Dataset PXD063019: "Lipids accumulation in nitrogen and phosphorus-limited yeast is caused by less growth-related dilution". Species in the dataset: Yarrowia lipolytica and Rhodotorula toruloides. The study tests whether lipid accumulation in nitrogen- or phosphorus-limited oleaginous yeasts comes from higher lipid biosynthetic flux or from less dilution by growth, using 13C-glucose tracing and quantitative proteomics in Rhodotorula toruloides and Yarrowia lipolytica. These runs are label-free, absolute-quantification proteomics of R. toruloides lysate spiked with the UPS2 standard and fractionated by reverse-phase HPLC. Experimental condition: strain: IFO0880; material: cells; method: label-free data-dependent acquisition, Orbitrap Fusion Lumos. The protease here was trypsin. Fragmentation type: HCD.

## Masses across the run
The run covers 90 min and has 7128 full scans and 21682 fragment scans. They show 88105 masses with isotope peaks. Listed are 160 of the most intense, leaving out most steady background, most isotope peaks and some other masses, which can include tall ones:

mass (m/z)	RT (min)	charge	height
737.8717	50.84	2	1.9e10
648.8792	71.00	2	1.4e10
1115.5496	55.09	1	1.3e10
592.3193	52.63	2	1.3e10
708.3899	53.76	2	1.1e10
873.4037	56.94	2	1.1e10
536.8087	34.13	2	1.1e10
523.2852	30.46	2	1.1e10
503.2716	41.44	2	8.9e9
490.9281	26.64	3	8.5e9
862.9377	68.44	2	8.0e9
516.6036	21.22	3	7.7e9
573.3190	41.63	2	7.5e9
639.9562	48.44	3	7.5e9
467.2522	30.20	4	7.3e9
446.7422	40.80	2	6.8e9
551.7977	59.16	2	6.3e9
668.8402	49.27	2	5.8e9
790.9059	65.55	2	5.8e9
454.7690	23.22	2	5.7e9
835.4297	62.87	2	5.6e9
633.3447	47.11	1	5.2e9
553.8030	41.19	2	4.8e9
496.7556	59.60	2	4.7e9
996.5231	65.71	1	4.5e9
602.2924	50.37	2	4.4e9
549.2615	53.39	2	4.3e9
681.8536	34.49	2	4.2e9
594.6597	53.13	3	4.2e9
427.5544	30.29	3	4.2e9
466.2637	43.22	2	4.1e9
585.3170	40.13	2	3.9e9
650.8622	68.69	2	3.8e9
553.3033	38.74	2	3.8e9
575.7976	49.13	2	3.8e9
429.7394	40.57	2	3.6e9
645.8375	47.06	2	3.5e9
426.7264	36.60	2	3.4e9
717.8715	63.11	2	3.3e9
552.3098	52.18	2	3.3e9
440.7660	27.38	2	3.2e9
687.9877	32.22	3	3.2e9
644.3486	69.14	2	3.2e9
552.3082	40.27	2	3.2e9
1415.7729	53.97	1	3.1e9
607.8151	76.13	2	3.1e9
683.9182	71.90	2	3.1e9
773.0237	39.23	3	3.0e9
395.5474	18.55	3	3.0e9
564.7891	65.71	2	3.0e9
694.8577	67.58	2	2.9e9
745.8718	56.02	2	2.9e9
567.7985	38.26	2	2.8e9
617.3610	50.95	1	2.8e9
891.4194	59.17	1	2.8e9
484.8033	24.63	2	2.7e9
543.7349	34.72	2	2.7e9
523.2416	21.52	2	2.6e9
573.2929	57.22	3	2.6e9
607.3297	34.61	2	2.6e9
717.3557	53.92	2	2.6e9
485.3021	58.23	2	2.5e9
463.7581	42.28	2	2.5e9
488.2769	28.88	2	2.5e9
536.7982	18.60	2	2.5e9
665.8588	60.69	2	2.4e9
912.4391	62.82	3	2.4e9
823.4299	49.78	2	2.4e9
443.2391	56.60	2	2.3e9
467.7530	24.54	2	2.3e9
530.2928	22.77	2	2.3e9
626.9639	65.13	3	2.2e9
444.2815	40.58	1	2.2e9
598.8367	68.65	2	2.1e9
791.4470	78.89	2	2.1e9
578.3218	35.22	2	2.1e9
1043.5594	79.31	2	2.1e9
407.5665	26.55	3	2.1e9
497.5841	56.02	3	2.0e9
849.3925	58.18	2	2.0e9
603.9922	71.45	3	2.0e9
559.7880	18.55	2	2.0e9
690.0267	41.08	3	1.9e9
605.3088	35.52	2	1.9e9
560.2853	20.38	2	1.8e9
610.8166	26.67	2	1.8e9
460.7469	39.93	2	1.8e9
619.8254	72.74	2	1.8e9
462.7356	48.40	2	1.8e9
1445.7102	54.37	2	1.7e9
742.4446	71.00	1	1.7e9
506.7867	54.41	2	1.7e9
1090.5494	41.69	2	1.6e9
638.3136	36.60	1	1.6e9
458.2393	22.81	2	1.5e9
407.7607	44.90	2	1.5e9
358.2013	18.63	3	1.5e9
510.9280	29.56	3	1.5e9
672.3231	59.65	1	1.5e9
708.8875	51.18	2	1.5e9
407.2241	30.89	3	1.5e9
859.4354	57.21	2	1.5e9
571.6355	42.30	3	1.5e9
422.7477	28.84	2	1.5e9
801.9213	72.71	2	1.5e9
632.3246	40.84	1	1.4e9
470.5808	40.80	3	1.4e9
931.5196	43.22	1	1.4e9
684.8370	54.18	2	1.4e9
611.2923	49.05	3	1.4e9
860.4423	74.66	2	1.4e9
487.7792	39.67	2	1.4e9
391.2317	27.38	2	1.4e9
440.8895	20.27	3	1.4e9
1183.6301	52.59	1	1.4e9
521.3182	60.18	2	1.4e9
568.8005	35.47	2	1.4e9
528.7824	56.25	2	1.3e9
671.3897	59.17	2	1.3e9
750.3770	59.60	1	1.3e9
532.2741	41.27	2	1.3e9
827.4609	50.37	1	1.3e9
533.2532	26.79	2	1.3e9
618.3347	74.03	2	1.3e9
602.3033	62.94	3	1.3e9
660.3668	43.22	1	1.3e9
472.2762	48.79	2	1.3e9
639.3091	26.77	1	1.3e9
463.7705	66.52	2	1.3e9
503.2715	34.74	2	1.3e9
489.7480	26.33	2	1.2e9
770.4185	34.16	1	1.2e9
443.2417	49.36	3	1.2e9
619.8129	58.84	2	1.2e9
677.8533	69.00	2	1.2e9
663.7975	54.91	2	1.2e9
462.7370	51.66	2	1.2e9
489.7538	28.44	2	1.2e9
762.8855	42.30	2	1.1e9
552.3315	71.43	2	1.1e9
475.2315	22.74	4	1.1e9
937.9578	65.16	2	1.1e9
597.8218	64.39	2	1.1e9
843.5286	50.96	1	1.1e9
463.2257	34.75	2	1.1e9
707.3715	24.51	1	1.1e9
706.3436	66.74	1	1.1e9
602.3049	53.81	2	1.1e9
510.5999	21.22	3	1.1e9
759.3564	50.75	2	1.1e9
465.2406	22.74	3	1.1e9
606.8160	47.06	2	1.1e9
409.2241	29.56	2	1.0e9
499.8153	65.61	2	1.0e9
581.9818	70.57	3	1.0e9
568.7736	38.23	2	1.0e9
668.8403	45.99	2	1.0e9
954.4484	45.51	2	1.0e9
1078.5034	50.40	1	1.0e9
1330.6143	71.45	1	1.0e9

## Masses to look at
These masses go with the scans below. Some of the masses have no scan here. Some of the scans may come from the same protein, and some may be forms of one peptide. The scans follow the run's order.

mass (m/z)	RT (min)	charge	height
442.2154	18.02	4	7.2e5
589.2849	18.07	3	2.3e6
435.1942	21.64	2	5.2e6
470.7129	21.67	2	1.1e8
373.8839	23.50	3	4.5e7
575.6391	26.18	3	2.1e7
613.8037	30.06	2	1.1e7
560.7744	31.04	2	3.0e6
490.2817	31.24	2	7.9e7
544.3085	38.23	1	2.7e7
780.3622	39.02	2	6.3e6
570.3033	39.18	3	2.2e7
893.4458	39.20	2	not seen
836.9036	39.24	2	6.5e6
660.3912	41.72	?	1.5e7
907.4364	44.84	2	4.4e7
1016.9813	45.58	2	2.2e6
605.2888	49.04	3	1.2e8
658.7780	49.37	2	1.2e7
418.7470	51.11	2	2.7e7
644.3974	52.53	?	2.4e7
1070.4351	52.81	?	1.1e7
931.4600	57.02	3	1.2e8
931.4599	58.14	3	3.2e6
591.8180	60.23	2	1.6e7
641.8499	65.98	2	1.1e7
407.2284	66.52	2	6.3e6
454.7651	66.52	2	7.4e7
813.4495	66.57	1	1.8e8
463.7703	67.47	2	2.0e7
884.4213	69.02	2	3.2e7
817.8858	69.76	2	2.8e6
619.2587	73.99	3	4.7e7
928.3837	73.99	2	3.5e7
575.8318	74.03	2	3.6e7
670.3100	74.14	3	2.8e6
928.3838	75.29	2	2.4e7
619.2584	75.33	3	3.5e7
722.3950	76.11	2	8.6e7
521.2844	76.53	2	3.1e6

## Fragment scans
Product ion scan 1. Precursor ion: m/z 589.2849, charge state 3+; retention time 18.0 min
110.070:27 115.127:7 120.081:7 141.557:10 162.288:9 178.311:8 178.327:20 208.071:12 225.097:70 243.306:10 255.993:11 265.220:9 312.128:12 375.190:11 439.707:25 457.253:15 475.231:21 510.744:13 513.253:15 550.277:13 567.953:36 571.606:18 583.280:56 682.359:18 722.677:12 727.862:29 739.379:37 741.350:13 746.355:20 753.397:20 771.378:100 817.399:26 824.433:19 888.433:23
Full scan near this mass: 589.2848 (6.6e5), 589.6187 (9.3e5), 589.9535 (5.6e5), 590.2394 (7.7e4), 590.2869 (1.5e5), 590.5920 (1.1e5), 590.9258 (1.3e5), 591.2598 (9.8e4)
Peptide candidates: {"SHSSLASAHAAAM[+15.9949]APQGR": "90%"}
Protein: Putative Ser/Thr protein kinase (FGENESH: predicted gene_1.661, A0A0K3C8K2)
Identified fragments:
  110.070 imm H
  225.097 b2
  312.128 b3
  439.707 b9++
  457.253 y4
  475.231 b10++
  510.744 b11++
  513.253 y10++
  567.953 precursor-CH4SO+++
  583.280 b6
  682.359 y7-CH4SO
  727.862 y15++
  739.379 y16-CH4SO++
  741.350 b8
  746.355 y7
  753.397 y8-CH4SO
  771.378 y16++
  817.399 y8
  824.433 y9-CH4SO
  888.433 y9

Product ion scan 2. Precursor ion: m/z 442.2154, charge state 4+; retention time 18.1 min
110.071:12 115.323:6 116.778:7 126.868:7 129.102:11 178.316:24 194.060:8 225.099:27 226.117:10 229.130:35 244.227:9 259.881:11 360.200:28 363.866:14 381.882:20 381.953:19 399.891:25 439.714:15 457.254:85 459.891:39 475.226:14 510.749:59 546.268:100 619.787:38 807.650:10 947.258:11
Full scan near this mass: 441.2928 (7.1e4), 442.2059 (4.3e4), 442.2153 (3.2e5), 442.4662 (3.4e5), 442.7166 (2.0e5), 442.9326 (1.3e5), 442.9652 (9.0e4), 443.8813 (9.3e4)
The same neutral mass as scan 1, at another charge and at about the same time. The peaks in common include that scan's b2, b9++, b10++, b11++ and y4.
Peptide candidates: {"SHSSLASAHAAAM[+15.9949]APQGR": "90%"}
Protein: Putative Ser/Thr protein kinase (FGENESH: predicted gene_1.661, A0A0K3C8K2)
Identified fragments:
  110.071 imm H
  225.099 b2
  226.117 int. PQ
  229.130 y4++
  360.200 y3
  439.714 b9++
  457.254 y4
  475.226 b10++
  510.749 b11++
  546.268 b12++
  619.787 b13++

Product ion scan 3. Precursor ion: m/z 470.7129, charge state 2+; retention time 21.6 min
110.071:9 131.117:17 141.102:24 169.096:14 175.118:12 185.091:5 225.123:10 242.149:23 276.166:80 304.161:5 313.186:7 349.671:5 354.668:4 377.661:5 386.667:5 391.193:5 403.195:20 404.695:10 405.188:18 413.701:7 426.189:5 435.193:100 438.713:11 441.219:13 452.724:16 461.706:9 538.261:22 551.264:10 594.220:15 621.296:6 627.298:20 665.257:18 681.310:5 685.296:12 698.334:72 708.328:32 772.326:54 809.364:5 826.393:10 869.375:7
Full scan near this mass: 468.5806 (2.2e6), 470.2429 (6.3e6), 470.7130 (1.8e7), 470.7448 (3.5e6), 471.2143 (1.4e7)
Peptide candidates: {"APSM[+15.9949]FDTR": "99%"}
Protein: Small ribosomal subunit protein eS1 (RPS1, A0A2T0A0D2)
Identified fragments:
  141.102 a2
  169.096 b2
  175.118 y1
  185.091 int. PS
  276.166 y2
  354.668 y6-CH4SO++
  377.661 y6-H2O++
  386.667 y6++
  391.193 y3
  403.195 y7-CH4SO++
  426.189 y7-H2O++
  435.193 y7++
  438.713 precursor-CH4SO++
  461.706 precursor-H2O++
  538.261 y4
  594.220 int. PSM[+15.9949]FD
  621.296 y5-CH4SO
  665.257 b6
  685.296 y5
  708.328 y6-CH4SO
  772.326 y6
  869.375 y7
Likely interfering peptide: LQAWHER [z=2] - b2 242.149, y2 304.161, b3 313.186, y3 441.219, y4 627.298, y5 698.334, y6 826.393

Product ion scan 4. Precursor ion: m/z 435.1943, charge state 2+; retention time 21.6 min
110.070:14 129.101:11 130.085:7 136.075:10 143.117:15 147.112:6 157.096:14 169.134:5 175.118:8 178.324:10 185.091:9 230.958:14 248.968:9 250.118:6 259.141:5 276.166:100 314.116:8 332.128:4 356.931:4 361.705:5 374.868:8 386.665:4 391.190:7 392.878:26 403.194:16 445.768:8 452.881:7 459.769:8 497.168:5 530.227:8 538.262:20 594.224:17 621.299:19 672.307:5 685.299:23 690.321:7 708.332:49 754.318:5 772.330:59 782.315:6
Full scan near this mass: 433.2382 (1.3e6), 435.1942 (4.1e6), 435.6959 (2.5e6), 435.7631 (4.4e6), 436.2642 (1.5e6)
Compared with scan 3, the neutral mass is about 71.04 Da lighter. The two peak together, so the shorter may have broken off the longer in the ion source. Recurring here: scan 3's y1, y2, y3, y4, y5, y6 and y6++. Moved by the same mass: that scan's b6 to 594.224 (b5 here).
Peptide candidates: {"PSM[+15.9949]FDTR": "99%"}
Protein: Small ribosomal subunit protein eS1 (RPS1, A0A2T0A0D2)
Identified fragments:
  157.096 a2
  175.118 y1
  185.091 b2
  259.141 y2-NH3
  276.166 y2
  314.116 b3-H2O
  332.128 b3
  386.665 y6++
  391.190 y3
  403.194 precursor-CH4SO++
  497.168 int. SM[+15.9949]FD
  530.227 b5-CH4SO
  538.262 y4
  594.224 b5
  621.299 y5-CH4SO
  685.299 y5
  708.332 y6-CH4SO
  754.318 y6-H2O
  772.330 y6

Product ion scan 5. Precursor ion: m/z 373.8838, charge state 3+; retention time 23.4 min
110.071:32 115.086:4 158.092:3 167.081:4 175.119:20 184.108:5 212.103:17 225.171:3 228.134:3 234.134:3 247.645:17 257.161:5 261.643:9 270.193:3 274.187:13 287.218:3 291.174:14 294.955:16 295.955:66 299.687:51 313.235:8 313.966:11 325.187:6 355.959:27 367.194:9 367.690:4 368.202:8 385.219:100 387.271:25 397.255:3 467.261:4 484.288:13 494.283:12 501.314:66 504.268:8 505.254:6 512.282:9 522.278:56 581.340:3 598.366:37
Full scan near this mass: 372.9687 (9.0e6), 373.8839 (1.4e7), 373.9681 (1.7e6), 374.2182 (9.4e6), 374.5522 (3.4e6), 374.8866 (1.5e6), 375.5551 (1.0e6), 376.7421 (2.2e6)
Peptide candidates: {"RLDHPNIVR": "99%"}
Protein: Putative Ser/Thr protein kinase (FGENESH: predicted gene_1.661, A0A0K3C8K2)
Identified fragments:
  110.071 imm H
  158.092 y1-NH3
  175.119 y1
  184.108 b3-H2O++
  212.103 int. PN
  228.134 int. NI
  257.161 y2-NH3
  261.643 b4++
  270.193 b2
  274.187 y2
  291.174 y5-NH3++
  299.687 y5++
  325.187 int. PNI
  367.194 b6++
  385.219 b3
  387.271 y3
  484.288 y4-NH3
  494.283 a4
  501.314 y4
  504.268 b4-H2O
  505.254 b4-NH3
  522.278 b4
  581.340 y5-NH3
  598.366 y5

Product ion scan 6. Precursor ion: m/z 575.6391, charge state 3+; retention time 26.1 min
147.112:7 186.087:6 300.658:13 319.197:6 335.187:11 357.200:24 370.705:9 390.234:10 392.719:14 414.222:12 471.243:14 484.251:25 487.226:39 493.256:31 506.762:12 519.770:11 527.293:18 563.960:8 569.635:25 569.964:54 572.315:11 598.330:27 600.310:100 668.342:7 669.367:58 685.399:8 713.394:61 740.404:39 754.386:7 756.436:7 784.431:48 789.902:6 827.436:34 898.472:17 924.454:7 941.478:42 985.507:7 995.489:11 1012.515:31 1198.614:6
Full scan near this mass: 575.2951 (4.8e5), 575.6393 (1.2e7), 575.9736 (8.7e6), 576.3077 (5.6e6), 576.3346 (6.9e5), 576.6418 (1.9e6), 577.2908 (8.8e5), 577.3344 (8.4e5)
Peptide candidates: {"RDSQLLANSAAAHATAK": "99%"}
Protein: Syntaxin (AAT19DRAFT_8997, A0A2T0AIV8)
Identified fragments:
  147.112 y1
  186.087 int. AN
  300.658 b5++
  319.197 y3
  335.187 y7++
  357.200 b6++
  370.705 y8++
  390.234 y4
  392.719 b7++
  414.222 y9++
  471.243 y10++
  484.251 b9-H2O++
  487.226 b4
  493.256 b9++
  506.762 y11++
  519.770 b10-H2O++
  527.293 y5
  569.635 precursor-H2O+++
  569.964 precursor-NH3+++
  572.315 a5
  598.330 y6
  600.310 b5
  668.342 b13++
  669.367 y7
  685.399 a6
  713.394 b6
  740.404 y8
  754.386 b15++
  756.436 a7
  784.431 b7
  789.902 b16++
  827.436 y9
  898.472 b8
  924.454 y10-NH3
  941.478 y10
  985.507 b9
  995.489 y11-NH3
  1012.515 y11
  1198.614 b12

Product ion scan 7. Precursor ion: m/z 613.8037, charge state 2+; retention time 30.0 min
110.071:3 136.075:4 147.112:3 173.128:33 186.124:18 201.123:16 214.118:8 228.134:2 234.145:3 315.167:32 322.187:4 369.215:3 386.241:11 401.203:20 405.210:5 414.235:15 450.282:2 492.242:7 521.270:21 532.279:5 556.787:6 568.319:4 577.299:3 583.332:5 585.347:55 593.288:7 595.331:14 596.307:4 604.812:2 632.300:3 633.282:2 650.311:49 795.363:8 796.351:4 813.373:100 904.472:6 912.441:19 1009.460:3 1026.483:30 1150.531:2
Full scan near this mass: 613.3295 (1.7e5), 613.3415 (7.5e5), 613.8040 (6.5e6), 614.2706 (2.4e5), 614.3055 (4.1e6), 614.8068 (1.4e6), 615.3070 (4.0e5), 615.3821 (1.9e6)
Peptide candidates: {"QSVVYESSATR": "45%", "anything else": "55%"}
Identified fragments:
  136.075 imm Y
  315.167 b3
  386.241 a4
  414.235 b4
  521.270 y5
  577.299 b5
  632.300 y6-H2O
  633.282 y6-NH3
  650.311 y6
  795.363 y7-H2O
  796.351 y7-NH3
  813.373 y7
  912.441 y8

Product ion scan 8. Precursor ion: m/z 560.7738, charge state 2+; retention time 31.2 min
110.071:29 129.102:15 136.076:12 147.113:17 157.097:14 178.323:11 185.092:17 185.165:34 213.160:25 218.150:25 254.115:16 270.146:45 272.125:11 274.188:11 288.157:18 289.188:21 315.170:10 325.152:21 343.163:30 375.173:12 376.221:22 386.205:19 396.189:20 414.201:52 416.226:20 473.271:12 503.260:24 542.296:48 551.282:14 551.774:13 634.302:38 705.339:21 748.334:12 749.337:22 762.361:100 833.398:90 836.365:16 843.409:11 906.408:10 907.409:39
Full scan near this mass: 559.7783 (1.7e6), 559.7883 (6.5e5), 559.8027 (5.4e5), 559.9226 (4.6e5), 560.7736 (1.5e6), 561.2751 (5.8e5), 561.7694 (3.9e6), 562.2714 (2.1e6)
Peptide candidates: {"SSIAGAMSPGSR": "99%"}
Protein: GAR domain-containing protein (AAT19DRAFT_11241, A0A2S9ZXL4)
Identified fragments:
  270.146 b3-H2O
  288.157 b3
  416.226 y4
  503.260 y5
  551.774 precursor-H2O++
  634.302 y6
  705.339 y7
  762.361 y8
  833.398 y9

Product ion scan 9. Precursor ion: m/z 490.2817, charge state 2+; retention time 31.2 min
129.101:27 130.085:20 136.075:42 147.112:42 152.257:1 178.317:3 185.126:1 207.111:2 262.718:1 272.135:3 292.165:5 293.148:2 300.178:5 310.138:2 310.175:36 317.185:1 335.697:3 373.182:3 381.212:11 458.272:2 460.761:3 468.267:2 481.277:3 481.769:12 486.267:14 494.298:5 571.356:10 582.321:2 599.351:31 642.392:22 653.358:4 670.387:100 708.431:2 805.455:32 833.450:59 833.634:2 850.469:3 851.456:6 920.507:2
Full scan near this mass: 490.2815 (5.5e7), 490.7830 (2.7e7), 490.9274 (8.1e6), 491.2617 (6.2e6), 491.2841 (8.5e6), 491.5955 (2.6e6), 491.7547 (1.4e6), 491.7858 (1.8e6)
Peptide candidates: {"RDTILAYK": "99%"}
Protein: Tubulin-folding cofactor B (FGENESH: predicted gene_16.106, A0A0K3CNL0)
Identified fragments:
  129.101 y1-H2O
  130.085 y1-NH3
  136.075 imm Y
  147.112 y1
  272.135 b2
  292.165 y2-H2O
  293.148 y2-NH3
  300.178 b5++
  310.175 y2
  335.697 b6++
  373.182 b3
  381.212 y3
  458.272 a4
  481.277 precursor-H2O++
  481.769 precursor-NH3++
  486.267 b4
  494.298 y4
  571.356 a5
  582.321 b5-NH3
  599.351 b5
  642.392 a6
  653.358 b6-NH3
  670.387 b6
  708.431 y6
  805.455 a7
  833.450 b7

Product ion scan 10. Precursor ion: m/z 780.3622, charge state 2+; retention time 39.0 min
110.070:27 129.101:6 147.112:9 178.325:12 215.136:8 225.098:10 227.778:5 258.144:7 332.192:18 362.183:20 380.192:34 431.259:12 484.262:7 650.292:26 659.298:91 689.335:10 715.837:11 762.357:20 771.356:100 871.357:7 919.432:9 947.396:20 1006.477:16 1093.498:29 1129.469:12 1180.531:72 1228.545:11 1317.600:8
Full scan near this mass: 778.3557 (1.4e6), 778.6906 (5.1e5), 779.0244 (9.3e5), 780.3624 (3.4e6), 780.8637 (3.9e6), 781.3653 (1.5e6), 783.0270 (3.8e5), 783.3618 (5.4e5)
Peptide candidates: {"ELHSSSTEEEVGQK": "99%"}
Protein: Small ribosomal subunit protein eS1 (RPS1, A0A2T0A0D2)
Identified fragments:
  110.070 imm H
  129.101 y1-H2O
  147.112 y1
  215.136 a2
  225.098 int. HS
  258.144 y2-NH3
  332.192 y3
  362.183 b3-H2O
  380.192 b3
  431.259 y4
  650.292 y12-H2O++
  659.298 y12++
  689.335 y6
  715.837 y13++
  771.356 precursor-H2O++
  919.432 y8
  1006.477 y9
  1093.498 y10
  1129.469 b10
  1180.531 y11
  1228.545 b11
  1317.600 y12

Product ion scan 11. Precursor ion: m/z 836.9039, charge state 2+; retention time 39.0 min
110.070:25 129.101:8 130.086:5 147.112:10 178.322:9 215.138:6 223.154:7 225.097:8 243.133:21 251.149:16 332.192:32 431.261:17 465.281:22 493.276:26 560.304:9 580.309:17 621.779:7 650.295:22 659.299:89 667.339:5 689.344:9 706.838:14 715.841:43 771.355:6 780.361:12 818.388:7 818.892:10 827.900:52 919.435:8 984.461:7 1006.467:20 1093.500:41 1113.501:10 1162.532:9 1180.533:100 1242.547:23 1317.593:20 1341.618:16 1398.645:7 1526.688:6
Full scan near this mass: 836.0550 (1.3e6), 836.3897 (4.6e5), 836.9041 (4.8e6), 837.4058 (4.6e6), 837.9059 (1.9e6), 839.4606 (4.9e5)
Relative to scan 10, this peptide measures about 113.08 Da heavier. The peaks in common include that scan's y6, y8, y9, y10, y11, y12, y12++ and y13++. Shifted by that mass: scan 10's b3 to 493.276 (b4 here), b10 to 1242.547 (b11 here), b11 to 1341.618 (b12 here).
Peptide candidates: {"LELHSSSTEEEVGQK": "99%"}
Protein: Small ribosomal subunit protein eS1 (RPS1, A0A2T0A0D2)
Identified fragments:
  110.070 imm H
  129.101 y1-H2O
  130.086 y1-NH3
  147.112 y1
  215.138 a2
  223.154 int. LH-CO
  225.097 int. HS
  243.133 b2
  251.149 int. LH
  332.192 y3
  431.261 y4
  465.281 a4
  493.276 b4
  560.304 y5
  580.309 b5
  621.779 b11++
  650.295 y12-H2O++
  659.299 y12++
  667.339 b6
  689.344 y6
  706.838 y13-H2O++
  715.841 y13++
  771.355 y14-H2O++
  780.361 y14++
  818.388 y7
  827.900 precursor-H2O++
  919.435 y8
  984.461 b9
  1006.467 y9
  1093.500 y10
  1113.501 b10
  1162.532 y11-H2O
  1180.533 y11
  1242.547 b11
  1317.593 y12
  1341.618 b12
  1398.645 b13
  1526.688 b14

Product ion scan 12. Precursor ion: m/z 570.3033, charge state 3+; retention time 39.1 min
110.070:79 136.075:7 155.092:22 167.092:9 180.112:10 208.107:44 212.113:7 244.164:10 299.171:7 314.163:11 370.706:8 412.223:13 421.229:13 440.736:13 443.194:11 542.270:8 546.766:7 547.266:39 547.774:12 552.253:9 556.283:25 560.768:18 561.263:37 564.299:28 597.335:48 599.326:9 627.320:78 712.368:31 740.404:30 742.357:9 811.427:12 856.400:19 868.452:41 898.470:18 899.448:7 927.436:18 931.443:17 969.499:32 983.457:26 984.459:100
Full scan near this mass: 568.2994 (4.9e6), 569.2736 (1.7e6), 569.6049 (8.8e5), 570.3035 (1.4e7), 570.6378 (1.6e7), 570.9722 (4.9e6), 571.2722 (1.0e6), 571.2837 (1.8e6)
Peptide candidates: {"RGSSPAALTGVDPANAPK": "90%"}
Protein: Putative Ser/Thr protein kinase (FGENESH: predicted gene_1.661, A0A0K3C8K2)
Identified fragments:
  244.164 y2
  299.171 y6++
  314.163 b7++
  370.706 b8++
  412.223 y4-NH3
  421.229 b9++
  440.736 b10-H2O++
  556.283 b6
  564.299 precursor-H2O+++
  597.335 y6
  599.326 a7
  627.320 b7
  712.368 y7
  740.404 b8
  811.427 y8
  868.452 y9
  898.470 b10
  969.499 y10

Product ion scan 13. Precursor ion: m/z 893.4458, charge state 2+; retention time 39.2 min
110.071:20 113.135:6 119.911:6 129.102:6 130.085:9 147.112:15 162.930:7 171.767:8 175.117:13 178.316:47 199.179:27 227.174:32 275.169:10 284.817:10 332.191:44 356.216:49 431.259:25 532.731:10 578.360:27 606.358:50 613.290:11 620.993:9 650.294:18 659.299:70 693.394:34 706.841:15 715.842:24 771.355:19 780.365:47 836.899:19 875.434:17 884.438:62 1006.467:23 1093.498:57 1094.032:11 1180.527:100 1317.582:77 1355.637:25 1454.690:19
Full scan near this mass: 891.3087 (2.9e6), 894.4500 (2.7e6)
Against scan 11, this peptide measures about 113.08 Da heavier. Shared peaks include scan 11's y4, y9, y10, y11, y12, y12++, y13++ and y14++. Moved by the same mass: that scan's b2 to 356.216 (b3 here), b4 to 606.358 (b5 here), b5 to 693.394 (b6 here), b11 to 1355.637 (b12 here), b12 to 1454.690 (b13 here).
Peptide candidates: {"LLELHSSSTEEEVGQK": "99%"}
Protein: Small ribosomal subunit protein eS1 (RPS1, A0A2T0A0D2)
Identified fragments:
  110.071 imm H
  129.102 y1-H2O
  130.085 y1-NH3
  147.112 y1
  199.179 a2
  227.174 b2
  275.169 y2
  332.191 y3
  356.216 b3
  431.259 y4
  578.360 a5
  606.358 b5
  650.294 y12-H2O++
  659.299 y12++
  693.394 b6
  706.841 y13-H2O++
  715.842 y13++
  771.355 y14-H2O++
  780.365 y14++
  836.899 y15++
  884.438 precursor-H2O++
  1006.467 y9
  1093.498 y10
  1180.527 y11
  1317.582 y12
  1355.637 b12
  1454.690 b13

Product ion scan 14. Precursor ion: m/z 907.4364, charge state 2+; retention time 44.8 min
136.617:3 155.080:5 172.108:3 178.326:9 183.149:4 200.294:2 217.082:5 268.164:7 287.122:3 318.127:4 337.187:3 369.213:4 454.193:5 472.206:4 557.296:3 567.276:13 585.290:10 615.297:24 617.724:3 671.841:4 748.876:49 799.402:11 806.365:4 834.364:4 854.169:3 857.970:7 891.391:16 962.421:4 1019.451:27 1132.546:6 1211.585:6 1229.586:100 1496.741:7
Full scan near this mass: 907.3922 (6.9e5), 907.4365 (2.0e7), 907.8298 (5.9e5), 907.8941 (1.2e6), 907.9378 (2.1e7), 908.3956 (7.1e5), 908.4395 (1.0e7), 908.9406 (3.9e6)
Peptide candidates: {"SETPGLPIGAGGGNSGSGGGGK": "90%"}
Protein: Putative regulation of transcription from Pol II promoter-related protein (FGENESH: predicted gene_2.204, A0A0K3C666)
Identified fragments:
  155.080 int. PG
  217.082 b2
  268.164 int. PGL
  318.127 b3
  369.213 int. TPGL
  454.193 b5-H2O
  472.206 b5
  557.296 a6
  567.276 b6-H2O
  585.290 b6
  615.297 y16++
  671.841 y17++
  748.876 y19++
  799.402 y20++
  834.364 y11
  891.391 y12
  962.421 y13
  1019.451 y14
  1132.546 y15
  1211.585 y16-H2O
  1229.586 y16
  1496.741 y19

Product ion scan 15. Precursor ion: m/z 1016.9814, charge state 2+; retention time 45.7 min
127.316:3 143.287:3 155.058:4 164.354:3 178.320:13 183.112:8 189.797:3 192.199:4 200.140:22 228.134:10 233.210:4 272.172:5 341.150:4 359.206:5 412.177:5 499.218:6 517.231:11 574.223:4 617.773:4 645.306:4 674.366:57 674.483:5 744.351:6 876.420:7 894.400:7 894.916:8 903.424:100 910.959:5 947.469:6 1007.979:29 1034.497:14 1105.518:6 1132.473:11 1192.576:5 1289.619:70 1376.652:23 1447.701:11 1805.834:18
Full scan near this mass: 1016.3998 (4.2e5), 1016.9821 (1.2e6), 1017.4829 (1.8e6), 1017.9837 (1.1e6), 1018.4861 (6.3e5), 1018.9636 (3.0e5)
Peptide candidates: {"QVPSSSASPSASASDPFASPR": "99%"}
Protein: Uncharacterized protein (AAT19DRAFT_8806, A0A2T0AIA4)
Identified fragments:
  200.140 a2
  228.134 b2
  272.172 y2
  359.206 y3
  517.231 int. PSSSAS
  645.306 y13++
  674.366 y6
  744.351 b8
  876.420 y8
  894.400 y19-H2O++
  894.916 y19-NH3++
  903.424 y19++
  947.469 y9
  1007.979 precursor-H2O++
  1034.497 y10
  1105.518 y11
  1192.576 y12
  1289.619 y13
  1376.652 y14
  1447.701 y15
  1805.834 y19

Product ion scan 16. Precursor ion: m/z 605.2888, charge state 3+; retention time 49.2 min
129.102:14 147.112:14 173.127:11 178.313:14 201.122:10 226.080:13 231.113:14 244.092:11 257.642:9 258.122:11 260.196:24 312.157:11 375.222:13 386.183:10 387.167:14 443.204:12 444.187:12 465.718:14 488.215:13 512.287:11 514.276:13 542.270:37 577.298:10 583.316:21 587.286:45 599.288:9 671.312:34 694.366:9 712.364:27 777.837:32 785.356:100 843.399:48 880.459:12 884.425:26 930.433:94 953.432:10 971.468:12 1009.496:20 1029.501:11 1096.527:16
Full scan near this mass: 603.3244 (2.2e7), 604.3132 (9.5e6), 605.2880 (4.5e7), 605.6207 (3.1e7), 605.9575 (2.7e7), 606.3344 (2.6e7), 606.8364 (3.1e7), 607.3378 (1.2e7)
Peptide candidates: not identified

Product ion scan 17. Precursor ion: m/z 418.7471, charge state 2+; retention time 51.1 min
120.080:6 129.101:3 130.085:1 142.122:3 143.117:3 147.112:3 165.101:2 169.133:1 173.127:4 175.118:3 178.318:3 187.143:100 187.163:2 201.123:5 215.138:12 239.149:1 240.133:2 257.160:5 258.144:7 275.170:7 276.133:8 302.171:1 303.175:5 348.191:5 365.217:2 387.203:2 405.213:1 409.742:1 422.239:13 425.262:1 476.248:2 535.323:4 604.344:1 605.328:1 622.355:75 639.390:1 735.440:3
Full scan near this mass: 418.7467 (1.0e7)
Peptide candidates: {"TISLFQK": "99%"}
Protein: FGENESH: predicted gene_8.483 protein (FGENESH: predicted gene_8.483, A0A0K3CJD2)
Identified fragments:
  120.080 imm F
  129.101 y1-H2O
  130.085 y1-NH3
  147.112 y1
  173.127 int. IS-CO
  187.143 a2
  201.123 int. IS
  215.138 b2
  257.160 y2-H2O
  258.144 y2-NH3
  275.170 y2
  276.133 int. FQ
  302.171 b3
  348.191 int. SLF
  405.213 y3-NH3
  409.742 precursor-H2O++
  422.239 y3
  476.248 int. SLFQ
  535.323 y4
  604.344 y5-H2O
  605.328 y5-NH3
  622.355 y5
  735.440 y6

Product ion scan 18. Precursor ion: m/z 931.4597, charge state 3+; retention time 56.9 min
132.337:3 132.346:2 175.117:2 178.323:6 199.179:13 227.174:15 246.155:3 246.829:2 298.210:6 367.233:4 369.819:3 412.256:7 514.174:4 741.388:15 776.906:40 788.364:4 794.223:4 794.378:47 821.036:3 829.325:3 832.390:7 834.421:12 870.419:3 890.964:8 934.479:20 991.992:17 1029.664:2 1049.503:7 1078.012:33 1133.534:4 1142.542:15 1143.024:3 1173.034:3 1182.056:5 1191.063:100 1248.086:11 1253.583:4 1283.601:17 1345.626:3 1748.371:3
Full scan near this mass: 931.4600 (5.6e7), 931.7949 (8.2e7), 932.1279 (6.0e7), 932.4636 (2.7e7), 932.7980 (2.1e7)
Peptide candidates: {"LLANPEGDDSLDAPSSLARPTPAEEAR": "99%"}
Protein: KRI1-like family C-terminal-domain containing protein (FGENESH: predicted gene_9.304, A0A0K3CK79)
Identified fragments:
  175.117 y1
  199.179 a2
  227.174 b2
  246.155 y2
  298.210 b3
  412.256 b4
  514.174 int. PEGDD
  741.388 y14++
  776.906 y15++
  832.390 y24+++
  834.421 y16++
  870.419 y8
  890.964 y17++
  934.479 y18++
  991.992 y19++
  1049.503 y20++
  1078.012 y21++
  1133.534 y22-H2O++
  1142.542 y22++
  1182.056 y23-H2O++
  1191.063 y23++
  1248.086 y24++
  1283.601 y25++

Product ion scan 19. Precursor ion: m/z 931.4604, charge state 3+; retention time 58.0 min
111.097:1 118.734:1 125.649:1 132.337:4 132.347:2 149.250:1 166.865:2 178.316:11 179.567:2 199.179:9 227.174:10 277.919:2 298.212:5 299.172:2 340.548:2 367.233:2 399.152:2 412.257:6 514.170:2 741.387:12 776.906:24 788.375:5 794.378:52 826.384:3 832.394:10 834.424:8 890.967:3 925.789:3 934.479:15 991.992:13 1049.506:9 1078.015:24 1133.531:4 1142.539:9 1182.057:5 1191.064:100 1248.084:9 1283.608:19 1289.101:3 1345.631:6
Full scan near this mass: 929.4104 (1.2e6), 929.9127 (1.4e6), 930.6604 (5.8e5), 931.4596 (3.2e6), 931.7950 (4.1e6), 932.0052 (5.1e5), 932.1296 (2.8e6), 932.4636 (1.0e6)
The same precursor as scan 18. Recurring here: that scan's y19++, y20++, y21++, y22++, y23++, y24++, y24+++ and y25++.
Peptide candidates: {"LLANPEGDDSLDAPSSLARPTPAEEAR": "90%"}
Protein: KRI1-like family C-terminal-domain containing protein (FGENESH: predicted gene_9.304, A0A0K3CK79)
Identified fragments:
  199.179 a2
  227.174 b2
  298.212 b3
  299.172 int. LAN
  399.152 int. PEGD
  412.257 b4
  741.387 y14++
  776.906 y15++
  832.394 y24+++
  834.424 y16++
  890.967 y17++
  925.789 precursor-NH3+++
  934.479 y18++
  991.992 y19++
  1049.506 y20++
  1078.015 y21++
  1133.531 y22-H2O++
  1142.539 y22++
  1182.057 y23-H2O++
  1191.064 y23++
  1248.084 y24++
  1283.608 y25++

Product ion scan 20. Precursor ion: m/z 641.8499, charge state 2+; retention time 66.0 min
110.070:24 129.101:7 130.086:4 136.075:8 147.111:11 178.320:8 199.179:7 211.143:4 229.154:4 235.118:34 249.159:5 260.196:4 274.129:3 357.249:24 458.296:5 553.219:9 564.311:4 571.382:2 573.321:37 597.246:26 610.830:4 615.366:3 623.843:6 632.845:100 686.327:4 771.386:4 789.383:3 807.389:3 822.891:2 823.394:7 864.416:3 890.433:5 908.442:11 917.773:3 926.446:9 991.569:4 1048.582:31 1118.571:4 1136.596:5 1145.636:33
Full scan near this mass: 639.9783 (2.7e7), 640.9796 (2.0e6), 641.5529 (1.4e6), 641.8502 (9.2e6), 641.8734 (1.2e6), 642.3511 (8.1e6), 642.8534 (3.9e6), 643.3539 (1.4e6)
Peptide candidates: {"HPGSWFLTPLK": "99%"}
Protein: Syntaxin (AAT19DRAFT_8997, A0A2T0AIV8)
Identified fragments:
  110.070 imm H
  129.101 y1-H2O
  130.086 y1-NH3
  147.111 y1
  211.143 int. PL
  235.118 b2
  260.196 y2
  274.129 b3-H2O
  357.249 y3
  458.296 y4
  564.311 y10-H2O++
  571.382 y5
  573.321 y10++
  632.845 precursor-H2O++
  807.389 b7-H2O
  908.442 b8-H2O
  926.446 b8
  991.569 y8
  1048.582 y9
  1118.571 b10-H2O
  1136.596 b10
  1145.636 y10

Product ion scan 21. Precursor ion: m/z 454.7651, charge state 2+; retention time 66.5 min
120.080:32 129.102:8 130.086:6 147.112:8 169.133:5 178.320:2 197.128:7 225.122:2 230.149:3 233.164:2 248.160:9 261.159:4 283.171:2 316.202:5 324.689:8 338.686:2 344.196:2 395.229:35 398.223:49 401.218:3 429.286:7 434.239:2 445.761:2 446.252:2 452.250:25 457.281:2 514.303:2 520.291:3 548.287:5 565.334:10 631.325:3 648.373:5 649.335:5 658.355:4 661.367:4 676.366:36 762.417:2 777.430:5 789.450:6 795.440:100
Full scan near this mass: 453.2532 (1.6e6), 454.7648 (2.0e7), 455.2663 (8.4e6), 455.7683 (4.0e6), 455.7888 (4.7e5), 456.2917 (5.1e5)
Peptide candidates: {"LFT[-18.0106]IGFTK": "90%"}
Protein: Small ribosomal subunit protein eS1 (RPS1, A0A2T0A0D2)
Identified fragments:
  120.080 imm F
  129.102 y1-H2O
  130.086 y1-NH3
  147.112 y1
  169.133 int. T[-18.0106]I-CO
  197.128 int. T[-18.0106]I
  230.149 y2-H2O
  233.164 a2
  248.160 y2
  261.159 b2
  283.171 y5++
  316.202 a3
  324.689 y6++
  344.196 b3
  395.229 y3
  398.223 y7++
  401.218 int. FT[-18.0106]IG
  429.286 a4
  434.239 y4-H2O
  445.761 precursor-H2O++
  446.252 precursor-NH3++
  452.250 y4
  457.281 b4
  514.303 b5
  565.334 y5
  648.373 y6
  661.367 b6
  762.417 b7
  777.430 y7-H2O
  795.440 y7

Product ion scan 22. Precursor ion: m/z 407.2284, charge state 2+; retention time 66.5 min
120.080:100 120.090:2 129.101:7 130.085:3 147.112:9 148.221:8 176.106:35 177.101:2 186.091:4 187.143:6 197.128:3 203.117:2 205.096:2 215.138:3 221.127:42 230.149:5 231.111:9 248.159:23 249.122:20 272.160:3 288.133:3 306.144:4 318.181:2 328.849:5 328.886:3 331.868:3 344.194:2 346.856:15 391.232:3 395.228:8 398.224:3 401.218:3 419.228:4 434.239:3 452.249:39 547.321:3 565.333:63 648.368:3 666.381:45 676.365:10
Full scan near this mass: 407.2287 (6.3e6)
Compared with scan 21, this peptide measures about 95.07 Da lighter. The two peak together, so the shorter may have broken off the longer in the ion source. Recurring here: that scan's y1, y2, y3, y4 and y5. Moved by the same mass: scan 21's b3 to 249.122 (b2 here), b5 to 419.228 (b4 here).
Peptide candidates: {"FTIGFTK": "99%"}
Protein: Small ribosomal subunit protein eS1 (RPS1, A0A2T0A0D2)
Identified fragments:
  120.080 imm F
  129.101 y1-H2O
  130.085 y1-NH3
  147.112 y1
  177.101 int. GF-CO
  187.143 int. TI-CO
  197.128 int. TI-H2O
  205.096 int. GF
  215.138 int. TI
  221.127 a2
  230.149 y2-H2O
  231.111 b2-H2O
  248.159 y2
  249.122 b2
  272.160 int. TIG
  288.133 int. GFT-H2O
  306.144 int. GFT
  318.181 int. IGF
  344.194 b3-H2O
  391.232 a4
  395.228 y3
  398.224 precursor-H2O++
  401.218 b4-H2O
  419.228 b4
  434.239 y4-H2O
  452.249 y4
  547.321 y5-H2O
  565.333 y5
  648.368 y6-H2O
  666.381 y6

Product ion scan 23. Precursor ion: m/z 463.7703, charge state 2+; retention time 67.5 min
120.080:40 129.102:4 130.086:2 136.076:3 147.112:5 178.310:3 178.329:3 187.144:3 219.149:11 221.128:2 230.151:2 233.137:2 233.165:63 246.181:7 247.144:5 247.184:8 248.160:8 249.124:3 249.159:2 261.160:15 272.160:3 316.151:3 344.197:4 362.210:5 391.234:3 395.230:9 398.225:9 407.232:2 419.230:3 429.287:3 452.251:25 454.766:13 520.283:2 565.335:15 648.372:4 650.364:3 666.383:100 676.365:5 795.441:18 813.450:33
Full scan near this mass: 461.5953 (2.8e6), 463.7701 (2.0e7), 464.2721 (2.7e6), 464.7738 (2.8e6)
Relative to scan 21, this peptide measures about 18.01 Da heavier. Shared peaks include scan 21's b2, y1, y2, y3, y4 and y5. Shifted by that mass, divided by the ion's charge: that scan's b3 to 362.210, y6 to 666.383, y7 to 813.450, y7++ to 407.232.
Peptide candidates: {"LFTIGFTK": "99%"}
Protein: Small ribosomal subunit protein eS1 (RPS1, A0A2T0A0D2)
Identified fragments:
  120.080 imm F
  129.102 y1-H2O
  130.086 y1-NH3
  147.112 y1
  221.128 int. FT-CO
  230.151 y2-H2O
  233.165 a2
  248.160 y2
  249.124 int. FT
  261.160 b2
  272.160 int. TIG
  344.197 b3-H2O
  362.210 b3
  395.230 y3
  398.225 y7-H2O++
  407.232 y7++
  419.230 int. FTIG
  452.251 y4
  454.766 precursor-H2O++
  565.335 y5
  648.372 y6-H2O
  666.383 y6
  795.441 y7-H2O
  813.450 y7

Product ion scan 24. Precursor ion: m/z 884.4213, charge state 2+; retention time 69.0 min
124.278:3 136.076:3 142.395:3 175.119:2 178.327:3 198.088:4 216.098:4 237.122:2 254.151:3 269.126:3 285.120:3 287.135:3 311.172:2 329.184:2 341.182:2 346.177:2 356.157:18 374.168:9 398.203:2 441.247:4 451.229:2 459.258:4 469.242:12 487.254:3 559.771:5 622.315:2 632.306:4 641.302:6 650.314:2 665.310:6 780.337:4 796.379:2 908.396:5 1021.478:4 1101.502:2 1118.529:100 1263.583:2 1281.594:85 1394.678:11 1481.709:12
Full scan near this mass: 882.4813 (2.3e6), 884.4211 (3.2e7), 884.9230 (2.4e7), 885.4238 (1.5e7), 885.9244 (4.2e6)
Peptide candidates: {"ASQSIYPLQN[+0.9840]C[+125.0477]YVR": "98%"}
Protein: Small ribosomal subunit protein eS1 (RPS1, A0A2T0A0D2)
Identified fragments:
  136.076 imm Y
  175.119 y1
  198.088 int. SQ-H2O
  216.098 int. SQ
  269.126 b3-H2O
  287.135 b3
  311.172 int. QSI-H2O
  329.184 int. QSI
  356.157 b4-H2O
  374.168 b4
  459.258 a5
  469.242 b5-H2O
  487.254 b5
  559.771 y8++
  632.306 b6-H2O
  641.302 y9++
  650.314 b6
  665.310 y4
  780.337 y5
  796.379 y12-H2O++
  908.396 y6
  1021.478 y7
  1101.502 y8-NH3
  1118.529 y8
  1281.594 y9
  1394.678 y10
  1481.709 y11

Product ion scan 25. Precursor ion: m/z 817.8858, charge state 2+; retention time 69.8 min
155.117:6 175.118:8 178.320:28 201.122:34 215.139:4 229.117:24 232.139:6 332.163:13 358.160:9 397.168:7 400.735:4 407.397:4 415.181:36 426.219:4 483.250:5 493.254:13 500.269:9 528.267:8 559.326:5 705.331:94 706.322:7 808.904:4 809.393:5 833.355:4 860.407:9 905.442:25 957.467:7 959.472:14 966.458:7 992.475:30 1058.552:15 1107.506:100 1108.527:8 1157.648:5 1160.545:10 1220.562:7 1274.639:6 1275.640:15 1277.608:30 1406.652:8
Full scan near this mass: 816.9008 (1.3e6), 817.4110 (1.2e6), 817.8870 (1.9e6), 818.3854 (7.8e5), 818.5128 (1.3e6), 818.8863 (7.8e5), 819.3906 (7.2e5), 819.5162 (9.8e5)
Peptide candidates: {"DLEGIDSSLPDNFGR": "99%"}
Protein: ATP-binding cassette transporter (AAT19DRAFT_14463, A0A2T0ABQ6)
Identified fragments:
  175.118 y1
  201.122 a2
  229.117 b2
  232.139 y2
  358.160 b3
  397.168 b4-H2O
  415.181 b4
  493.254 y4
  500.269 a5
  528.267 b5
  705.331 y6
  905.442 y8
  992.475 y9
  1107.506 y10
  1277.608 y12
  1406.652 y13

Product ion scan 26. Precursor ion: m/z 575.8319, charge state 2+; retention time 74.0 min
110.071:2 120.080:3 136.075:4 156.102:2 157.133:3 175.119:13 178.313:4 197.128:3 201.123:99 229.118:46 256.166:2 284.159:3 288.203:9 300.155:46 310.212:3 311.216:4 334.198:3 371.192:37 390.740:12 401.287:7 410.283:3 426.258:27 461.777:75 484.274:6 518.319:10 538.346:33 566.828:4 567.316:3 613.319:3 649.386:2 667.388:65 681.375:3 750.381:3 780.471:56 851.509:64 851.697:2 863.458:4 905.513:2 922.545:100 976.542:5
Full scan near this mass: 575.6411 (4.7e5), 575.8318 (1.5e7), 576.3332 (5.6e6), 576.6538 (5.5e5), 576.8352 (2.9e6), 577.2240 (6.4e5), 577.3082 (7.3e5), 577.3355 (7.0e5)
Peptide candidates: {"DIAAIEHLLR": "99%"}
Protein: Complex 1 LYR protein domain-containing protein (FGENESH: predicted gene_14.177, A0A0K3CU32)
Identified fragments:
  110.071 imm H
  175.119 y1
  201.123 a2
  229.118 b2
  256.166 int. IAA
  288.203 y2
  300.155 b3
  334.198 y5++
  371.192 b4
  390.740 y6++
  401.287 y3
  426.258 y7++
  461.777 y8++
  484.274 b5
  518.319 y9++
  538.346 y4
  566.828 precursor-H2O++
  567.316 precursor-NH3++
  613.319 b6
  667.388 y5
  750.381 b7
  780.471 y6
  851.509 y7
  863.458 b8
  905.513 y8-NH3
  922.545 y8
  976.542 b9

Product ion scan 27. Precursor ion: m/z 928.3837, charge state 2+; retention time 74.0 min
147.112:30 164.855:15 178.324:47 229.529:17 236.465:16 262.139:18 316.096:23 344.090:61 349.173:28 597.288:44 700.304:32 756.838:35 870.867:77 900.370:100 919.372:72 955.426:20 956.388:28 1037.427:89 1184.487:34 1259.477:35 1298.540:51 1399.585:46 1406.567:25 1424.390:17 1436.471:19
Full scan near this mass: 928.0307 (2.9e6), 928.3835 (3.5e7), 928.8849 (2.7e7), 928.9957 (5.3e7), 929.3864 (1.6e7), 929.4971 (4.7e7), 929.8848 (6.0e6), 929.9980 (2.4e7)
Peptide candidates: {"N[+0.9840]C[+125.0477]LTNFHGMDFTSDK": "99%"}
Protein: Small ribosomal subunit protein eS1 (RPS1, A0A2T0A0D2)
Identified fragments:
  147.112 y1
  262.139 y2
  316.096 a2
  344.090 b2
  349.173 y3
  597.288 y5
  700.304 y12++
  756.838 y13++
  870.867 y14++
  900.370 y8
  919.372 precursor-H2O++
  956.388 b7
  1037.427 y9
  1184.487 y10
  1259.477 b10
  1298.540 y11
  1399.585 y12

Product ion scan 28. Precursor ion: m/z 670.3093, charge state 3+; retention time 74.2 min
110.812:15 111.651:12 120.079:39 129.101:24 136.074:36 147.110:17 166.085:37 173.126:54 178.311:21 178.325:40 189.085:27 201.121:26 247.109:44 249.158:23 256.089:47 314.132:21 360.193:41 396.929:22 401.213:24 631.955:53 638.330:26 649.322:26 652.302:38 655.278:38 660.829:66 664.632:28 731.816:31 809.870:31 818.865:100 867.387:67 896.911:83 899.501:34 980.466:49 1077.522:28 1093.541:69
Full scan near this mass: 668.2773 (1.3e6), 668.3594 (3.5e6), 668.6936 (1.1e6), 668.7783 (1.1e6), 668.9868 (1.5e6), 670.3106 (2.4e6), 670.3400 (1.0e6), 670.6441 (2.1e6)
Peptide candidates: none found

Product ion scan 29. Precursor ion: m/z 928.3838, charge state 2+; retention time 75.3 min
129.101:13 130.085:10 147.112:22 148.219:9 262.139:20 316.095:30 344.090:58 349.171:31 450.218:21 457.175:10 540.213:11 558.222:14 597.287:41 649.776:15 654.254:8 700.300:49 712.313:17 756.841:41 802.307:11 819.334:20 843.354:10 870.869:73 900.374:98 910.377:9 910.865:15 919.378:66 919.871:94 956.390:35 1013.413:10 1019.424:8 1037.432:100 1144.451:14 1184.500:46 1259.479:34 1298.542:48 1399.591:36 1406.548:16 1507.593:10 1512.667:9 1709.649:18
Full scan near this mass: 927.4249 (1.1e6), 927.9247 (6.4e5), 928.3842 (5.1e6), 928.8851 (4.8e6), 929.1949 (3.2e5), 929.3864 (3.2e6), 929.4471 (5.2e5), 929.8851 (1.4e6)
The same precursor as scan 27. Recurring here: scan 27's y8, y9, y10, y11, y12, y12++, y13++ and y14++.
Peptide candidates: {"N[+0.9840]C[+125.0477]LTNFHGMDFTSDK": "99%"}
Protein: Small ribosomal subunit protein eS1 (RPS1, A0A2T0A0D2)
Identified fragments:
  129.101 y1-H2O
  130.085 y1-NH3
  147.112 y1
  262.139 y2
  316.095 a2
  344.090 b2
  349.171 y3
  450.218 y4
  457.175 b3
  540.213 b4-H2O
  558.222 b4
  597.287 y5
  649.776 y11++
  654.254 b5-H2O
  700.300 y12++
  712.313 y6
  756.841 y13++
  802.307 b6-NH3
  819.334 b6
  843.354 y7
  870.869 y14++
  900.374 y8
  919.378 precursor-H2O++
  919.871 precursor-NH3++
  956.390 b7
  1013.413 b8
  1019.424 y9-H2O
  1037.432 y9
  1144.451 b9
  1184.500 y10
  1259.479 b10
  1298.542 y11
  1399.591 y12
  1406.548 b11
  1507.593 b12
  1512.667 y13
  1709.649 b14

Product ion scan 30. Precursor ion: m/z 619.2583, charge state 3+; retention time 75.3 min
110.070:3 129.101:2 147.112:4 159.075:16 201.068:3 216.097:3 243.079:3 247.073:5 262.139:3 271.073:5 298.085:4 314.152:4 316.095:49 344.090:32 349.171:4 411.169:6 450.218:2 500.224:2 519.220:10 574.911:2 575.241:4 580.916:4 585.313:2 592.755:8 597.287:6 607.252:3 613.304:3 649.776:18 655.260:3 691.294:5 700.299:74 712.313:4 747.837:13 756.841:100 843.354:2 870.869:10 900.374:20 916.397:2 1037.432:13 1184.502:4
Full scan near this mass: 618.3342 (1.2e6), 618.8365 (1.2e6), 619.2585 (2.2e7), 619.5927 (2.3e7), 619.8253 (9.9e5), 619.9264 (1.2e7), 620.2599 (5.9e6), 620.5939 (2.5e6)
Same neutral mass as scan 29, in a different charge state and at about the same time. Shared peaks include scan 29's y7, y8, y9, y10, y11++, y12++, y13++ and y14++.
Peptide candidates: {"N[+0.9840]C[+125.0477]LTNFHGMDFTSDK": "99%"}
Protein: Small ribosomal subunit protein eS1 (RPS1, A0A2T0A0D2)
Identified fragments:
  110.070 imm H
  129.101 y1-H2O
  147.112 y1
  216.097 int. TN
  247.073 int. MD
  262.139 y2
  316.095 a2
  344.090 b2
  349.171 y3
  450.218 y4
  500.224 int. TNFH
  519.220 y9++
  580.916 y14+++
  592.755 y10++
  597.287 y5
  649.776 y11++
  691.294 y12-H2O++
  700.299 y12++
  712.313 y6
  747.837 y13-H2O++
  756.841 y13++
  843.354 y7
  870.869 y14++
  900.374 y8
  1037.432 y9
  1184.502 y10

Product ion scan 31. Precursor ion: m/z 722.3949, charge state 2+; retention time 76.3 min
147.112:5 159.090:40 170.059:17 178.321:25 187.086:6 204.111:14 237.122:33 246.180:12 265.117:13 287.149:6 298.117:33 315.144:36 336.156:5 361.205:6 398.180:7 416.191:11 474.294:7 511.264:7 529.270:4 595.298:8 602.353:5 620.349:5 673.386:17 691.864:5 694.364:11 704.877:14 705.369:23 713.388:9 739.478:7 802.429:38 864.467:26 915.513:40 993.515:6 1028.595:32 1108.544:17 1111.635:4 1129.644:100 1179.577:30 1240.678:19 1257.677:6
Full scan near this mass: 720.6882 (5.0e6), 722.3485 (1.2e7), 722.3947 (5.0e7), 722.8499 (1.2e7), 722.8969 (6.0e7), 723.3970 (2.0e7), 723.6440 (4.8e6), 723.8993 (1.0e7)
Peptide candidates: {"WQTLIEAQLDVK": "99%"}
Protein: Small ribosomal subunit protein eS1 (RPS1, A0A2T0A0D2)
Identified fragments:
  147.112 y1
  159.090 imm W
  246.180 y2
  287.149 a2
  298.117 b2-NH3
  315.144 b2
  361.205 y3
  398.180 b3-H2O
  416.191 b3
  474.294 y4
  511.264 b4-H2O
  529.270 b4
  602.353 y5
  620.349 y11-H2O++
  673.386 y6
  713.388 precursor-H2O++
  802.429 y7
  915.513 y8
  1028.595 y9
  1111.635 y10-H2O
  1129.644 y10
  1240.678 y11-NH3
Likely interfering peptide: TYADEGLVSFWR [z=2] - b2 265.117, b3 336.156, y4 595.298, y5 694.364, y7 864.467, y8 993.515, y9 1108.544, y10 1179.577

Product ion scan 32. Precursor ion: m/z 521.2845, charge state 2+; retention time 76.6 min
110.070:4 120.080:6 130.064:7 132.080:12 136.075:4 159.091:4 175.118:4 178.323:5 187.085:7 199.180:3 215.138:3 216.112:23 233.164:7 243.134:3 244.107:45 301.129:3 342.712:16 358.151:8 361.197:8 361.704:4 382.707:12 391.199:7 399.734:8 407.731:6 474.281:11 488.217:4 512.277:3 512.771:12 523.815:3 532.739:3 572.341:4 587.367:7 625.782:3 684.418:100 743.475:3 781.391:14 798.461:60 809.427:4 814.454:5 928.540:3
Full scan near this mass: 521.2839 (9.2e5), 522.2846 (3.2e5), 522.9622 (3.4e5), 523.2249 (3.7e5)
Peptide candidates: {"GWNPLLWR": "99%"}
Protein: ATP-binding cassette transporter (AAT19DRAFT_14463, A0A2T0ABQ6)
Identified fragments:
  159.091 imm W
  175.118 y1
  216.112 a2
  244.107 b2
  301.129 int. WN
  342.712 y5++
  358.151 b3
  361.197 y2
  399.734 y6++
  474.281 y3
  512.277 precursor-H2O++
  512.771 precursor-NH3++
  587.367 y4
  684.418 y5
  798.461 y6

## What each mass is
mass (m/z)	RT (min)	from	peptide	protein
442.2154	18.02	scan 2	SHSSLASAHAAAM[+15.9949]APQGR	Putative Ser/Thr protein kinase (A0A0K3C8K2)
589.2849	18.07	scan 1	SHSSLASAHAAAM[+15.9949]APQGR	Putative Ser/Thr protein kinase (A0A0K3C8K2)
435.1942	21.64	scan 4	PSM[+15.9949]FDTR	RPS1
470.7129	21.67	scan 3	APSM[+15.9949]FDTR	RPS1
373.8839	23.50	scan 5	RLDHPNIVR	Putative Ser/Thr protein kinase (A0A0K3C8K2)
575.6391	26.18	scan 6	RDSQLLANSAAAHATAK	Syntaxin (A0A2T0AIV8)
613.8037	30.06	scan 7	QSVVYESSATR (only a guess)	-
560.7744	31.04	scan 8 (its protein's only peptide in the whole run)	SSIAGAMSPGSR	GAR domain-containing protein (A0A2S9ZXL4) (rests on one peptide)
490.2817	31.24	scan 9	RDTILAYK	Tubulin-folding cofactor B (A0A0K3CNL0)
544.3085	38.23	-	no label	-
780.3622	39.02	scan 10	ELHSSSTEEEVGQK	RPS1
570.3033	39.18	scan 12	RGSSPAALTGVDPANAPK	Putative Ser/Thr protein kinase (A0A0K3C8K2)
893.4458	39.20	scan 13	LLELHSSSTEEEVGQK	RPS1
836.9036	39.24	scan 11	LELHSSSTEEEVGQK	RPS1
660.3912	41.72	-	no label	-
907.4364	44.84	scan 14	SETPGLPIGAGGGNSGSGGGGK	Putative regulation of transcription from Pol II promoter-related protein (A0A0K3C666)
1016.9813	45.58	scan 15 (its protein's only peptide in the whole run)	QVPSSSASPSASASDPFASPR	Uncharacterized protein (A0A2T0AIA4) (rests on one peptide)
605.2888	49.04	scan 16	no label	-
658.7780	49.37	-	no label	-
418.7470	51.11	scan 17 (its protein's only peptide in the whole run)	TISLFQK	FGENESH: predicted gene_8.483 protein (A0A0K3CJD2) (rests on one peptide)
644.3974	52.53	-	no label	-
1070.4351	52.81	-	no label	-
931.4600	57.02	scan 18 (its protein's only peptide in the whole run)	LLANPEGDDSLDAPSSLARPTPAEEAR	KRI1-like family C-terminal-domain containing protein (A0A0K3CK79) (rests on one peptide)
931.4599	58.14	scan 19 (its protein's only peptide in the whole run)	LLANPEGDDSLDAPSSLARPTPAEEAR	KRI1-like family C-terminal-domain containing protein (A0A0K3CK79) (rests on one peptide)
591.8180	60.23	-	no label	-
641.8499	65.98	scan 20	HPGSWFLTPLK	Syntaxin (A0A2T0AIV8)
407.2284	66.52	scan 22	FTIGFTK	RPS1
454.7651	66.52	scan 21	LFT[-18.0106]IGFTK	RPS1
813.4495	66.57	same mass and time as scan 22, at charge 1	FTIGFTK	RPS1
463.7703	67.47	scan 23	LFTIGFTK	RPS1
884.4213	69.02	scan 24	ASQSIYPLQN[+0.9840]C[+125.0477]YVR	RPS1
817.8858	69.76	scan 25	DLEGIDSSLPDNFGR	ATP-binding cassette transporter (A0A2T0ABQ6)
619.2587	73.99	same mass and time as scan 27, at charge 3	N[+0.9840]C[+125.0477]LTNFHGMDFTSDK	RPS1
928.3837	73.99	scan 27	N[+0.9840]C[+125.0477]LTNFHGMDFTSDK	RPS1
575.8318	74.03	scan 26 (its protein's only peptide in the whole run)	DIAAIEHLLR	Complex 1 LYR protein domain-containing protein (A0A0K3CU32) (rests on one peptide)
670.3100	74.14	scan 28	no label	-
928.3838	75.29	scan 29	N[+0.9840]C[+125.0477]LTNFHGMDFTSDK	RPS1
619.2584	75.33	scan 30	N[+0.9840]C[+125.0477]LTNFHGMDFTSDK	RPS1
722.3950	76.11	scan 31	WQTLIEAQLDVK	RPS1
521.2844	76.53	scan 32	GWNPLLWR	ATP-binding cassette transporter (A0A2T0ABQ6)

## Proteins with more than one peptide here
- Scans 1, 2, 5 and 12: 3 peptides of Putative Ser/Thr protein kinase (FGENESH: predicted gene_1.661, A0A0K3C8K2). These scans cover residues 85-102, 252-269 and 422-430 of its 1393 residues.
- Scans 3, 4, 10, 11, 13, 21, 22, 23, 24, 27, 29, 30 and 31: 10 peptides of Small ribosomal subunit protein eS1 (RPS1, A0A2T0A0D2). These scans cover residues 34-41, 95-109, 117-128, 137-144, 200-213 and 228-243 of its 257 residues.
- Scans 6 and 20: 2 peptides of Syntaxin (AAT19DRAFT_8997, A0A2T0AIV8). These scans cover residues 76-86 and 169-185 of its 366 residues.
- Scans 25 and 32: 2 peptides of ATP-binding cassette transporter (AAT19DRAFT_14463, A0A2T0ABQ6). These scans cover residues 296-303 and 1220-1234 of its 1722 residues.